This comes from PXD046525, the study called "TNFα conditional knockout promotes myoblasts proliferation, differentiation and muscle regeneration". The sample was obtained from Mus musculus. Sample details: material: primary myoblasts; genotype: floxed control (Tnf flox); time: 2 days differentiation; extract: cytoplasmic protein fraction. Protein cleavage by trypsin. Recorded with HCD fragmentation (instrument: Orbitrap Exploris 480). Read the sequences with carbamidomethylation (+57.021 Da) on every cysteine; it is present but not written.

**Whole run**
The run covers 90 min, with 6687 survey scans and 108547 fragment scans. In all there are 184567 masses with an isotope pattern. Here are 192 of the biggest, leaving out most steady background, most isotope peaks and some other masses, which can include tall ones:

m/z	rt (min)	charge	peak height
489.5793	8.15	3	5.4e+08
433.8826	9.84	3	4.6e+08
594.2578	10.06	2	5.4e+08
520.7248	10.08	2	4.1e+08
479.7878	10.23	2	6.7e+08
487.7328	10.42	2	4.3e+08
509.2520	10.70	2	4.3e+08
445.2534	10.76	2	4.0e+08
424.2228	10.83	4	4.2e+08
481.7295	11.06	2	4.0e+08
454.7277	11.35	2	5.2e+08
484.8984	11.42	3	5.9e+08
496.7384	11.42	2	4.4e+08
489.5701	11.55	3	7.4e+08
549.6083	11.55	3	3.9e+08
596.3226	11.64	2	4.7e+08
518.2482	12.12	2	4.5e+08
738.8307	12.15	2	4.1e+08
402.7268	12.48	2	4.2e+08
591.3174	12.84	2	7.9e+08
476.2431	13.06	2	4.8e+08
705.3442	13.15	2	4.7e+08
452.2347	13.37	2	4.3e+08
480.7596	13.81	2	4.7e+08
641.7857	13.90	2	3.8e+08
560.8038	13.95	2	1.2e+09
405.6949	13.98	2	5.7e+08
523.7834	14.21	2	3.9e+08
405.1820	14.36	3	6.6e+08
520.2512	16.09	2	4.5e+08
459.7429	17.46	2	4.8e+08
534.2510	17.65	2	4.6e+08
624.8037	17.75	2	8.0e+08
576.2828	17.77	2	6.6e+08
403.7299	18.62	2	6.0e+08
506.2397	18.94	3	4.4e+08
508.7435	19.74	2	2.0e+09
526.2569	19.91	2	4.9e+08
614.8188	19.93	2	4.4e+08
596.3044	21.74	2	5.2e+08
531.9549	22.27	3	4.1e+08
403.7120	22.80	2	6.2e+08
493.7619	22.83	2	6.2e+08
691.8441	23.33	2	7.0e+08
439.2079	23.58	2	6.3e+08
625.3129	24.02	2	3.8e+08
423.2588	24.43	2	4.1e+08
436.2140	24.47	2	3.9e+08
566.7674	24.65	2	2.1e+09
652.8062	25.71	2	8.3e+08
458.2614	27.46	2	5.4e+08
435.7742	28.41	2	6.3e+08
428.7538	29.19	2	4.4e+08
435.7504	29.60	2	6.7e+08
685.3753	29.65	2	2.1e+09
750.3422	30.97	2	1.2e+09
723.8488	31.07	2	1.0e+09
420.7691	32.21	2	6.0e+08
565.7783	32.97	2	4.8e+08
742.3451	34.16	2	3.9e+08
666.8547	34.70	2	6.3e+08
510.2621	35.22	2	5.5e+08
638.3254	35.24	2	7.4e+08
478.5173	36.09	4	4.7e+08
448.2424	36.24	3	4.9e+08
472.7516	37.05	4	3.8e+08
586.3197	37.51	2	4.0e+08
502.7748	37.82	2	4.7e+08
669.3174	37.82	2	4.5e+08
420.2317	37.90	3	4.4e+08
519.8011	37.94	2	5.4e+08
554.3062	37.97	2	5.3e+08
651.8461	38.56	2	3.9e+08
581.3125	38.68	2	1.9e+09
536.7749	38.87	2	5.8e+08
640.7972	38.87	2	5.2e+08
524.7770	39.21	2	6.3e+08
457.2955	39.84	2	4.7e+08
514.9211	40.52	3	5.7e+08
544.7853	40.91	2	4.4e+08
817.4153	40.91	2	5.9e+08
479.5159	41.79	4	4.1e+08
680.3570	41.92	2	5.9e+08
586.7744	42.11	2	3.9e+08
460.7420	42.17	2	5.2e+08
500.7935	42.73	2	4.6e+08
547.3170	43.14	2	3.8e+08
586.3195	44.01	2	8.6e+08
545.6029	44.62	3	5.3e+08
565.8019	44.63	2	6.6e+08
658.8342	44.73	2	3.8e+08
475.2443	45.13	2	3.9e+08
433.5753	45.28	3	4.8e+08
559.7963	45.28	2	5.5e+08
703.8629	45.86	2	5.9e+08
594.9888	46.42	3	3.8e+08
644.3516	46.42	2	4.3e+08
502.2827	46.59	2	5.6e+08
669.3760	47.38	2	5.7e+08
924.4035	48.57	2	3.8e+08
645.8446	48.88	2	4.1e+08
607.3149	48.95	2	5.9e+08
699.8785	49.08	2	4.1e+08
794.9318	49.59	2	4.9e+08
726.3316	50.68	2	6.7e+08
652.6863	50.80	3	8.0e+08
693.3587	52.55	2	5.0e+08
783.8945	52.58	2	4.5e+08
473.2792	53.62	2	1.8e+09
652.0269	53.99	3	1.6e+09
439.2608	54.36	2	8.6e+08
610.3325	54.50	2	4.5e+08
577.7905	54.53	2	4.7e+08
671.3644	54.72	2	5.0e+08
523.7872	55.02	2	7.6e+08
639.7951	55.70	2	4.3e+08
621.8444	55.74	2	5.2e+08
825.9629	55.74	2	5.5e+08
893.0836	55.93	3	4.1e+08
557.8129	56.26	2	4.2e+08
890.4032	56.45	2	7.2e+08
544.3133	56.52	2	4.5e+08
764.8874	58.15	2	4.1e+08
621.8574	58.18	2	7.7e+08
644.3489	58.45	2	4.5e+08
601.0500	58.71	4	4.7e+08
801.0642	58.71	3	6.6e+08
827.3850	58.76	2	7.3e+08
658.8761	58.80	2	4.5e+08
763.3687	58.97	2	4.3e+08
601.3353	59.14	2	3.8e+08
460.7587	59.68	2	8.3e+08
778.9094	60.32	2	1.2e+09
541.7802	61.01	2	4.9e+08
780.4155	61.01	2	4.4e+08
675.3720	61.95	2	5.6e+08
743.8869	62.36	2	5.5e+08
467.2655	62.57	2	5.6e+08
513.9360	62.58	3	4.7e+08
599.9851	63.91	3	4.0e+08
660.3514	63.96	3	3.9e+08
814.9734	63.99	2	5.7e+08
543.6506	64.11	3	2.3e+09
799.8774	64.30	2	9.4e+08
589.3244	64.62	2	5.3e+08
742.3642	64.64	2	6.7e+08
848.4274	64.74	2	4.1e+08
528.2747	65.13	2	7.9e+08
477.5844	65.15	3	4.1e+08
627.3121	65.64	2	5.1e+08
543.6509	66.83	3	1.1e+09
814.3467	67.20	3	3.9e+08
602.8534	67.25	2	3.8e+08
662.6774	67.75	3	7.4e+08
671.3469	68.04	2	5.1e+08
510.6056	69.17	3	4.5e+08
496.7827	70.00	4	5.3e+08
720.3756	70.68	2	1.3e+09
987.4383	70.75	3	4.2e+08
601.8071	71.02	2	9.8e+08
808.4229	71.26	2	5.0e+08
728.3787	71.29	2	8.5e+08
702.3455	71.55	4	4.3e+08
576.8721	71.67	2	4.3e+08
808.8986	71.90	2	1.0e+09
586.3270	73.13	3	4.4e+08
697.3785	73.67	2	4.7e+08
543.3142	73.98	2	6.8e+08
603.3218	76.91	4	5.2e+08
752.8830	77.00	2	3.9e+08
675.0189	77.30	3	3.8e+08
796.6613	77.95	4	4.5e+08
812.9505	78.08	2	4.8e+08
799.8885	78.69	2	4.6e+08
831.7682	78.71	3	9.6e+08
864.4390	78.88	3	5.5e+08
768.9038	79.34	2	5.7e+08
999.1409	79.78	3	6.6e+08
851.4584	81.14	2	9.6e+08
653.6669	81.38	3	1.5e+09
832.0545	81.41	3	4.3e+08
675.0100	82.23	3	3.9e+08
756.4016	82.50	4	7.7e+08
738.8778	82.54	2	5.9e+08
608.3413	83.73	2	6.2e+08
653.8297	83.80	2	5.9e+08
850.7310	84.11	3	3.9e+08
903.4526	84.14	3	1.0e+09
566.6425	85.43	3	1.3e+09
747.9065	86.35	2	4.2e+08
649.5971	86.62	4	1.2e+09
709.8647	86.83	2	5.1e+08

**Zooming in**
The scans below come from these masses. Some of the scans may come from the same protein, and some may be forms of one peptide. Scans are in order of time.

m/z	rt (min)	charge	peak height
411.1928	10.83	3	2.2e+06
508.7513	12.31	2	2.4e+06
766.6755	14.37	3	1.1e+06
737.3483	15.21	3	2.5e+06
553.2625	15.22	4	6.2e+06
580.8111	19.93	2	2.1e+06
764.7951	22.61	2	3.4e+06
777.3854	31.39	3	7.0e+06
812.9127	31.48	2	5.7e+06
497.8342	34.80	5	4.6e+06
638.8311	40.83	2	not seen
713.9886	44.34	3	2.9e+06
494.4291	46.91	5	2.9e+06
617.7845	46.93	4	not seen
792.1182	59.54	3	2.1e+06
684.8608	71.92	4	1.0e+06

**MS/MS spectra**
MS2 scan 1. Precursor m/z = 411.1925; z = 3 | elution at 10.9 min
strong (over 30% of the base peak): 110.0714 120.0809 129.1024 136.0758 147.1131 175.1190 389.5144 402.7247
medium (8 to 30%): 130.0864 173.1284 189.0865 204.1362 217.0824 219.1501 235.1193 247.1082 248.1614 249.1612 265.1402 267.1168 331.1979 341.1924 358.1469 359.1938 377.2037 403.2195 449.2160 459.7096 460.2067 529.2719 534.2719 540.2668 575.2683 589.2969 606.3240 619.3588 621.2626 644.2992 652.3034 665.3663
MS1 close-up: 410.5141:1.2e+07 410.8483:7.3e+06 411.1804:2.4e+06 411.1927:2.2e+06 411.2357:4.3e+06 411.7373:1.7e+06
Peptide call: DPHVDQYETK, 0.99
Annotated peaks:
ion	m/z
Imm-Y	136.0758
y1-H2O	129.1024
Imm-H	110.0714
y1	147.1131
y2	248.1614
y3-H2O	359.1938
y1-NH3	130.0864
y4	540.2668
y3	377.2037
b4	449.2160

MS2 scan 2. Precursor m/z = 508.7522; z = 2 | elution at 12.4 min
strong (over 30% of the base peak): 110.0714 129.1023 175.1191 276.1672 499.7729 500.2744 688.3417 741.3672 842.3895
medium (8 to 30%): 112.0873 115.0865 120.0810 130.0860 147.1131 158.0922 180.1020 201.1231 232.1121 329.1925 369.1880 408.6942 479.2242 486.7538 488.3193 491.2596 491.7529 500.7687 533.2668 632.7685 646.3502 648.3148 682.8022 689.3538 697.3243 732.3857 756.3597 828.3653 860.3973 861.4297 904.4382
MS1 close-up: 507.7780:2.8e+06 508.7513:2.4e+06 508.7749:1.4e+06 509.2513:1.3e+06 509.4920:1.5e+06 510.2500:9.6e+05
Peptide call: RPDLNMDR, 0.35; or other, 0.65
Annotated peaks:
ion	m/z
y1	175.1191
b7	842.3895
y7	860.3973
y1-NH3	158.0922
y5	648.3148
Imm-R-NH3	112.0873
b3	369.1880

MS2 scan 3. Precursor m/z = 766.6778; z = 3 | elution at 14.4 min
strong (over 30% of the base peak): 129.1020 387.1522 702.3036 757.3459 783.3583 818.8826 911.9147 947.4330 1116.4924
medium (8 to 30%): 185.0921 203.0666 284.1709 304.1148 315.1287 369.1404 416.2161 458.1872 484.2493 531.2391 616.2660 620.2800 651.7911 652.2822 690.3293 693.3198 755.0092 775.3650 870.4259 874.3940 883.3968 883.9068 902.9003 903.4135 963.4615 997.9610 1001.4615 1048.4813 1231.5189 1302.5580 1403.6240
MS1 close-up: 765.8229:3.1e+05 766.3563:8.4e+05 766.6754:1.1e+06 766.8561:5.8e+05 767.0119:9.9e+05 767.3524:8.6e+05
Peptide call: SDTTAGEAGESSELHQVDAEHK, 0.99
Annotated peaks:
ion	m/z
y17++	911.9147
y18++	947.4330
y15++	818.8826
b4-H2O	387.1522
y1-H2O	129.1020
y14++	783.3583
b2	203.0666
y19++	997.9610
y2	284.1709
y17-H2O++	902.9003
y17-NH3++	903.4135
y12++	690.3293
y4	484.2493
b5-H2O	458.1872
y8	963.4615
b3	304.1148
y16++	883.3968
y20++	1048.4813
y16-H2O++	874.3940
int. GEAG	315.1287
Further peaks fit a co-eluting peptide: KTANDMIHAENMR, 2+, precursor 765.86. Ions: y5 620.2800, y6 757.3459, y7 870.4259, y8 1001.4615, y9 1116.4924

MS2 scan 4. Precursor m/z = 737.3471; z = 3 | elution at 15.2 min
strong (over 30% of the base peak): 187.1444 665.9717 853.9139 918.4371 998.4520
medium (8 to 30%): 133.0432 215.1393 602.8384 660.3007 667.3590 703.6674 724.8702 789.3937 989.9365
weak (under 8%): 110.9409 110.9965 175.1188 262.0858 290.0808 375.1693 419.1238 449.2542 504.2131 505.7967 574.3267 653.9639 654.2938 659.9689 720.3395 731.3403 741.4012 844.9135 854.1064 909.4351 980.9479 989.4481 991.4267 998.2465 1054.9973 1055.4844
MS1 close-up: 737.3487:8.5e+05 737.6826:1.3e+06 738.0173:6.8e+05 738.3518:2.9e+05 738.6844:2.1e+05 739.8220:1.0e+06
Peptide call: TLCEEEDEGHIRPQQAAAR, 0.99
Annotated peaks:
ion	m/z
y17++	998.4520
a2	187.1444
y16++	918.4371
y15++	853.9139
y17+++	665.9717
y14++	789.3937
y12++	667.3590
Imm-C(cam)	133.0432
y13++	724.8702
b2	215.1393
y11++	602.8384
y17-NH3++	989.9365
y18+++	703.6674
y16-H2O++	909.4351
int. CE	290.0808
y17-H2O++	989.4481
int. CEE	419.1238
y8++	449.2542
b3	375.1693
y7	741.4012
y15-H2O++	844.9135
y10++	574.3267
y9++	505.7967
y1	175.1188
int. CE-CO	262.0858
p-H2O+++	731.3403
b4	504.2131
y18++	1054.9973

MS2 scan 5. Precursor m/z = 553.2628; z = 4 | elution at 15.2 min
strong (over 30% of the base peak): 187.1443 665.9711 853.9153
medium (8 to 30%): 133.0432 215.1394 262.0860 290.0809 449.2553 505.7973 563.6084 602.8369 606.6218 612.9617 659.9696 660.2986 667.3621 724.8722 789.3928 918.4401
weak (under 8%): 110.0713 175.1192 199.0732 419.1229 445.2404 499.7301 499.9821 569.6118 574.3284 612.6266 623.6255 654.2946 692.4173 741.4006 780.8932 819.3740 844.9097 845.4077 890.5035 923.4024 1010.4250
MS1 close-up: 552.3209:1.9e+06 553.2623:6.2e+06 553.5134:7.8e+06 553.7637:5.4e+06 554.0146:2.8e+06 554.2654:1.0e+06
The same neutral mass as scan 4, at another charge and at about the same time. The peaks in common include that scan's y10++, y11++, y12++, y13++, y14++, y15++, y16++ and y17+++.
Peptide call: TLCEEEDEGHIRPQQAAAR, 0.99
Annotated peaks:
ion	m/z
a2	187.1443
y15++	853.9153
y17+++	665.9711
y14++	789.3928
y13++	724.8722
Imm-C(cam)	133.0432
y11++	602.8369
int. CE	290.0809
b2	215.1394
y12++	667.3621
int. CE-CO	262.0860
y9++	505.7973
y16++	918.4401
y16+++ 13C	612.9617
y8++	449.2553
y15-NH3++	845.4077
y15+++	569.6118
int. CEE	419.1229
y15-H2O++	844.9097
y10++	574.3284
y17++++ 13C	499.9821
y16+++	612.6266
y17++++	499.7301
y7	741.4006
y1	175.1192
Imm-H	110.0713
y12+++	445.2404

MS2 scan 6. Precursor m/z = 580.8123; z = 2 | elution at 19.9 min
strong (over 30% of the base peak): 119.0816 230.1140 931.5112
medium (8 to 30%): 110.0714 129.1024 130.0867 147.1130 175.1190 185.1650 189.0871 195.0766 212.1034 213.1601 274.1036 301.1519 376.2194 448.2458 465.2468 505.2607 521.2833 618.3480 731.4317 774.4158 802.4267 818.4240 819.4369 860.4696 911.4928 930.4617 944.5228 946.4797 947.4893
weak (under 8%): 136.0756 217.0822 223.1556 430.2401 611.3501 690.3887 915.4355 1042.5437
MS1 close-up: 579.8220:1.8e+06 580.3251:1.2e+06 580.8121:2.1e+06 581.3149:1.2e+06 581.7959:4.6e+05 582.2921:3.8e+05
Peptide call: TQAEILETQK, 0.99
Annotated peaks:
ion	m/z
y8	931.5112
b2	230.1140
y7	860.4696
y5	618.3480
y6	731.4317
y1	147.1130
y1-H2O	129.1024
y3	376.2194
y4	505.2607
b3	301.1519
b2-H2O	212.1034
y1-NH3	130.0867
y9-H2O++	521.2833
y9-NH3	1042.5437
Further peaks fit a co-eluting peptide: SEGLYHEVVK, 2+, precursor 580.80. Ions: b2 217.0822, b3 274.1036, y5 611.3501, y6 774.4158, y8 944.5228

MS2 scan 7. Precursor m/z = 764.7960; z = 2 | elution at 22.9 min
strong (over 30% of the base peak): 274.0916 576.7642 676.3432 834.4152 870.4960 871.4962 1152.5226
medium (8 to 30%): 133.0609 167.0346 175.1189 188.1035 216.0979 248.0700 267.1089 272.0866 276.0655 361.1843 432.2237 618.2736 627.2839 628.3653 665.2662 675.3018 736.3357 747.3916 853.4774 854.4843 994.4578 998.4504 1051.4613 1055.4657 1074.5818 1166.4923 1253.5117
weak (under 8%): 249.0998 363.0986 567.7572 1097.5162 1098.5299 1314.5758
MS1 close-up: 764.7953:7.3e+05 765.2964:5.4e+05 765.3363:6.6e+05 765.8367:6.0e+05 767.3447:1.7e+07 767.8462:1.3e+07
Peptide call: DCSN(deam)GCSAPFAGER, 0.99
Annotated peaks:
ion	m/z
y6	676.3432
y8	834.4152
y10	1051.4613
y7	747.3916
y12	1253.5117
y11	1166.4923
y9	994.4578
b2	276.0655
y3	361.1843
a2	248.0700
y1	175.1189
y4	432.2237
b3	363.0986

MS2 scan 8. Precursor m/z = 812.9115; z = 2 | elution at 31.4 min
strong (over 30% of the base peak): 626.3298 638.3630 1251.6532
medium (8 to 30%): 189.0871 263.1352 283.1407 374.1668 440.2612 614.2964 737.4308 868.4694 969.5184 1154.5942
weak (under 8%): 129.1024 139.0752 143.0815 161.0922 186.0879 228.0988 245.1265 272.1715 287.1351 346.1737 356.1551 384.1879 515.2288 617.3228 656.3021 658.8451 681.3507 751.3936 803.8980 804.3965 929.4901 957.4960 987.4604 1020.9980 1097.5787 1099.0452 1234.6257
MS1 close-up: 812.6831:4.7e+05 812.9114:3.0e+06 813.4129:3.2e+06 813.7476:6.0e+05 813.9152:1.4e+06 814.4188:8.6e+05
Peptide call: STGQPGQTMVPTPAPR, 0.99
Annotated peaks:
ion	m/z
y12	1251.6532
y6	638.3630
y12++	626.3298
y9	969.5184
b2	189.0871
y7	737.4308
y8	868.4694
b4	374.1668
int. PGQTMV	614.2964
int. GQP	283.1407
y11	1154.5942
y4	440.2612
y12-H2O++	617.3228
int. GQ	186.0879
b4-H2O	356.1551
a2	161.0922
int. PGQTM	515.2288
b10	987.4604
y2	272.1715
b3-H2O	228.0988
p-NH3++	804.3965
y10	1097.5787
a4	346.1737
p-H2O++	803.8980
y13-H2O++	681.3507
int. TGQP	384.1879
int. TGQ	287.1351
y12-NH3	1234.6257
b7	656.3021

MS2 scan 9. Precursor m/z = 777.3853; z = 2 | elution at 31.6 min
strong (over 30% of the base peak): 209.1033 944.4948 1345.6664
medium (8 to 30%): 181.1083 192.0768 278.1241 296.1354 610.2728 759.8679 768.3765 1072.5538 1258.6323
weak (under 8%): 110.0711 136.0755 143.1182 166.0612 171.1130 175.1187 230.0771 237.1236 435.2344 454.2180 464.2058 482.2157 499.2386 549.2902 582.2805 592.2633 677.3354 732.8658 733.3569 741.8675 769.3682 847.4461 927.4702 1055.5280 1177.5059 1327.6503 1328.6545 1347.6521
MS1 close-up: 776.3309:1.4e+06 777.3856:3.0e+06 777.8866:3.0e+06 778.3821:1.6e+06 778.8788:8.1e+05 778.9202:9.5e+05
Peptide call: AHSWQPGIQNPYR, 0.99
Annotated peaks:
ion	m/z
y8	944.4948
b2	209.1033
y11	1345.6664
y10	1258.6323
b5	610.2728
b3	296.1354
y9	1072.5538
a2	181.1083
p-H2O++	768.3765
b3-H2O	278.1241
y12++	741.8675
b4	482.2157
b4-H2O	464.2058
b5-H2O	592.2633
Imm-H	110.0711
y3	435.2344
int. GI-CO	143.1182
y1	175.1187
y5	677.3354
y7	847.4461
y11-H2O 13C	1328.6545
y9-NH3	1055.5280
a4	454.2180
a5	582.2805
y11-H2O	1327.6503
y8-NH3	927.4702
y12-H2O++	732.8658
int. GI	171.1130
y12-NH3++	733.3569
Imm-Y	136.0755

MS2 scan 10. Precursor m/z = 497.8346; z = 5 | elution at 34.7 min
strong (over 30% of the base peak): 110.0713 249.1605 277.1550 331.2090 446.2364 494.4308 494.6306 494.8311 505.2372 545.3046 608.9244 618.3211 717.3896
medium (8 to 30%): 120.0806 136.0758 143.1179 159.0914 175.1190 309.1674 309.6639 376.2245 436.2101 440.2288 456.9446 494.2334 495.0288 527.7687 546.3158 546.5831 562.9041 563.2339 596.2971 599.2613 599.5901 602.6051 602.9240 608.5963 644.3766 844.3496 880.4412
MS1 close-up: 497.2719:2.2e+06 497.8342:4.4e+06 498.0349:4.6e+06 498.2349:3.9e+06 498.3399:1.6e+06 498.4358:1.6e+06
Peptide call: QFHLHWGSADDHGSEHVVDGVR, 0.90
Annotated peaks:
ion	m/z
Imm-H	110.0713
y5	545.3046
p-NH3^5 13C	494.6306
p-NH3^5	494.4308
y4	446.2364
y3	331.2090
p-NH3^5 13C2	494.8311
p-H2O^5	494.2334
Imm-W	159.0914
y10++	527.7687
b15-NH3++	844.3496
y12+++	436.2101
y6	644.3766
p-NH3^5 13C3	495.0288
y1	175.1190
y11++	596.2971
Imm-F	120.0806
Further peaks fit a co-eluting peptide: LYVIGTGDR, 2+, precursor 497.27. Ions: b2 277.1550, b3 376.2245, y5 505.2372, y6 618.3211, y7 717.3896

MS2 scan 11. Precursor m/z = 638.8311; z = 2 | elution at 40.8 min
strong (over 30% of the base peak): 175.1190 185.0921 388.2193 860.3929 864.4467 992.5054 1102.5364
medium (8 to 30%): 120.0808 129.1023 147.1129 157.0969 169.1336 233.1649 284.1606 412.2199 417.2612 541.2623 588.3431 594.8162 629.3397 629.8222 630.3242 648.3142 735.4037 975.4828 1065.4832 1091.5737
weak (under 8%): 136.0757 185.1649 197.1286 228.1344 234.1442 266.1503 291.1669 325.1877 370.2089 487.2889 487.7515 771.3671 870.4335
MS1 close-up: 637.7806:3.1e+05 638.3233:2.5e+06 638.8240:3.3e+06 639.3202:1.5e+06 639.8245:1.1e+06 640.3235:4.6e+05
Peptide call: LFRPDLNMDR, 0.90
Annotated peaks:
ion	m/z
y1	175.1190
y7	860.3929
b9	1102.5364
b5	629.3397
y5	648.3142
Imm-F	120.0808
b3	417.2612
a2	233.1649
p-H2O++	629.8222

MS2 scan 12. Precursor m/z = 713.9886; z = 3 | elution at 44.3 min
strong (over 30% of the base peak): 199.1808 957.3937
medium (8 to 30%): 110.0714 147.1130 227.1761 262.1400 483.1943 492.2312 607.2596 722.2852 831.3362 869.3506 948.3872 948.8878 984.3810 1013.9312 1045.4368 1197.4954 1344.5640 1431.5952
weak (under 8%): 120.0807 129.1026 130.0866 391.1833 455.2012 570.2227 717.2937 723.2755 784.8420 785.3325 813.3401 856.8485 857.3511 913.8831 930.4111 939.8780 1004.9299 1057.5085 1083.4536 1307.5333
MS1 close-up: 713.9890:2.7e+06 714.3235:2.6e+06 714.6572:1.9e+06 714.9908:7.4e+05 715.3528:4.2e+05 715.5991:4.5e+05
Peptide call: IISNSGHSFNVDFDDTEDK, 0.99
Annotated peaks:
ion	m/z
a2	199.1808
y17++	957.3937
y8	984.3810
b2	227.1761
y17-NH3++	948.8878
y7	869.3506
y2	262.1400
y18++	1013.9312
y12	1431.5952
y17-H2O++	948.3872
y6	722.2852
y4	492.2312
y5	607.2596
y10	1197.4954
y11	1344.5640
y1	147.1130
Imm-H	110.0714
y1-H2O	129.1026
y9	1083.4536
y14++	813.3401
Imm-F	120.0807
y16++	913.8831
b10	1057.5085
y1-NH3	130.0866
y18-H2O++	1004.9299
y3	391.1833

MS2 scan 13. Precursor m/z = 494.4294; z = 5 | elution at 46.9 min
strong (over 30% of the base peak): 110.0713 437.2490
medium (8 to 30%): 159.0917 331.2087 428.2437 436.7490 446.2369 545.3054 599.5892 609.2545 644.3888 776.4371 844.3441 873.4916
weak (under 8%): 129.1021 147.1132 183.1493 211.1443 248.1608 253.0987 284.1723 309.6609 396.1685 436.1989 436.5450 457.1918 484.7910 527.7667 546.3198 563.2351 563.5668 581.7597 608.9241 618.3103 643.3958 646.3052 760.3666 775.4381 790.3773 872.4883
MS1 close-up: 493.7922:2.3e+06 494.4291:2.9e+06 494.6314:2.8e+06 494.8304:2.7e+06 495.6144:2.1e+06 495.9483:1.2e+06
Relative to scan 10, the neutral mass is about 17.03 Da lighter. The peaks in common include scan 10's y3, y4, y5 and y10++.
Peptide call: (pyro)-QFHLHWGSADDHGSEHVVDGVR, 0.90
Annotated peaks:
ion	m/z
Imm-H	110.0713
y5	545.3054
y3	331.2087
y4	446.2369
b16+++ 13C	609.2545
Imm-W	159.0917
b15++	844.3441
b16+++	608.9241
b15+++ 13C	563.5668
b7-H2O++	436.1989
b3	396.1685
b5	646.3052
b10++	581.7597
y10++	527.7667
b15+++	563.2351

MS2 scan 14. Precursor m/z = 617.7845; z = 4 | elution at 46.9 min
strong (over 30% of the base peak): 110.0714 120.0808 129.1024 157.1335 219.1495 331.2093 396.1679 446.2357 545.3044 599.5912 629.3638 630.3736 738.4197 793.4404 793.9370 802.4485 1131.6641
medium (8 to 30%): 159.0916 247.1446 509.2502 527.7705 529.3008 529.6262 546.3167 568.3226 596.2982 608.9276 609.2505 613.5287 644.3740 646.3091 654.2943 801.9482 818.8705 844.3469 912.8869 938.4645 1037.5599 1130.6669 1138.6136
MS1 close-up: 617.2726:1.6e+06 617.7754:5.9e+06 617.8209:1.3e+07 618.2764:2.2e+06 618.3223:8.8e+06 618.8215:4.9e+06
Same neutral mass as scan 13, at another charge and at about the same time. Shared peaks include that scan's b3, b5, b15++, b16+++, y3, y4, y5 and y10++.
Peptide call: (pyro)-QFHLHWGSADDHGSEHVVDGVR, 0.99
Annotated peaks:
ion	m/z
Imm-F	120.0808
Imm-H	110.0714
y5	545.3044
y3	331.2093
b3	396.1679
y4	446.2357
b16++	912.8869
y6	644.3740
b5	646.3091
Imm-W	159.0916
y10++	527.7705
b16+++	608.9276
b15++	844.3469
y16++	818.8705
p-NH3++++	613.5287
y11++	596.2982
b4	509.2502

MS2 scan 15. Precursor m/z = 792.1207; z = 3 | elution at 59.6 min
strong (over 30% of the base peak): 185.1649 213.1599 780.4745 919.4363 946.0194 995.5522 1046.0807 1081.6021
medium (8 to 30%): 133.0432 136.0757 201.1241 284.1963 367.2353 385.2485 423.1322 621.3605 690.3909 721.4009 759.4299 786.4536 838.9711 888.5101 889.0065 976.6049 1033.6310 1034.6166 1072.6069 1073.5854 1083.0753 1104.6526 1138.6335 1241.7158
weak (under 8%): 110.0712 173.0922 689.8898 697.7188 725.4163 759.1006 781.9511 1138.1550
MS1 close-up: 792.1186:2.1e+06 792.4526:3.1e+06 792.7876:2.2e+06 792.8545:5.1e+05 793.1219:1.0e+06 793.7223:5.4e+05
Peptide call: VLATVDVNLAHHAGPVPAQVPLR, 0.99
Annotated peaks:
ion	m/z
y21++	1081.6021
a2	185.1649
b2	213.1599
b19++	946.0194
y20++	1046.0807
b20++	995.5522
y7	780.4745
y17++ 13C	889.0065
y16++	838.9711
y10	1033.6310
y17++	888.5101
y11	1104.6526
b3	284.1963
b4	385.2485
y21+++	721.4009
y12	1241.7158
b4-H2O	367.2353
y22+++ 13C	759.4299
y21-H2O++	1072.6069
p-NH3+++	786.4536
y9	976.6049
y13++ 13C	690.3909
int. TV	201.1241
y12++	621.3605
y15++	781.9511
y22++	1138.1550
int. AT	173.0922
Imm-H	110.0712
y20+++	697.7188
y14++	725.4163
y13++	689.8898
y22+++	759.1006

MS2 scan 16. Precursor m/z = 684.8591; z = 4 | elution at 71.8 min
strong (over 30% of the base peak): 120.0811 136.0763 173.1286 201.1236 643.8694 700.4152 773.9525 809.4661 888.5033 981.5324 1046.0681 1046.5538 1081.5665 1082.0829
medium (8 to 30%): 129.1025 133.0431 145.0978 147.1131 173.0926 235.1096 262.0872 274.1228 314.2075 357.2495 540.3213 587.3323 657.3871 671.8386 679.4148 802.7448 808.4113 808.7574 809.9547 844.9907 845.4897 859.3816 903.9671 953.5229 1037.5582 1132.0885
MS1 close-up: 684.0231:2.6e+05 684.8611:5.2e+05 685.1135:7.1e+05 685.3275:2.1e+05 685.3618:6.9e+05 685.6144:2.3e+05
Peptide call: SLLCTAEGESAAFLLSNHRPPQPLK, 0.99
Annotated peaks:
ion	m/z
a2	173.1286
b2	201.1236
y18++	981.5324
y13++	773.9525
y14++	809.4661
y16++	888.5033
y12++	700.4152
Imm-F	120.0811
y11++	643.8694
y19++	1046.0681
y20++	1081.5665
y10++	587.3323
y21++	1132.0885
y15++ 13C	845.4897
b3	314.2075
int. TA	173.0926
y6	679.4148
y15++	844.9907
y19-NH3++	1037.5582
int. TA-CO	145.0978
y22+++	808.4113
int. LC	274.1228
y3	357.2495
y1	147.1131
int. CT	262.0872
y1-H2O	129.1025
Imm-C(cam)	133.0431

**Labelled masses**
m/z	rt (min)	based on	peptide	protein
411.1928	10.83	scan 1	DPHVDQYETK	Ehbp1l1
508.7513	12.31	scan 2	RPDLNMDR (only a guess)	Bcat1, if the peptide is right
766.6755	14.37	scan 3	SDTTAGEAGESSELHQVDAEHK	Ehbp1l1
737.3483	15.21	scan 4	TLCEEEDEGHIRPQQAAAR	Ehbp1l1
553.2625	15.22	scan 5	TLCEEEDEGHIRPQQAAAR	Ehbp1l1
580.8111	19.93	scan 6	TQAEILETQK	a variant or close relative of Ehbp1l1
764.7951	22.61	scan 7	DCSN(deam)GCSAPFAGER	Bcat1
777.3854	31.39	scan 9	AHSWQPGIQNPYR	Ehbp1l1
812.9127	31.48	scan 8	STGQPGQTMVPTPAPR	Ehbp1l1
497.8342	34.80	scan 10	QFHLHWGSADDHGSEHVVDGVR	Ca13
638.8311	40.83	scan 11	LFRPDLNMDR	Bcat1
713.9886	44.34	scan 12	IISNSGHSFNVDFDDTEDK	Ca13
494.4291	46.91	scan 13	(pyro)-QFHLHWGSADDHGSEHVVDGVR	Ca13
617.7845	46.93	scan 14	(pyro)-QFHLHWGSADDHGSEHVVDGVR	Ca13
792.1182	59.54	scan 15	VLATVDVNLAHHAGPVPAQVPLR	Ehbp1l1
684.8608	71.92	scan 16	SLLCTAEGESAAFLLSNHRPPQPLK	Ca13

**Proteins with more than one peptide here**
- Scans 1, 3, 4, 5, 6, 8, 9 and 15: 7 peptides of EH domain-binding protein 1-like protein 1 (Ehbp1l1, Q99MS7) or of its close relatives.
- Scans 7 and 11: 2 peptides of Branched-chain-amino-acid aminotransferase, cytosolic (Bcat1, P24288). These scans cover residues 3-16 and 110-119 of its 386 residues. Scan 2 may belong here too.
- Scans 10, 12, 13, 14 and 16: 3 peptides of Carbonic anhydrase 13 (Ca13, Q9D6N1). These scans cover residues 59-77, 93-114 and 229-253 of its 262 residues.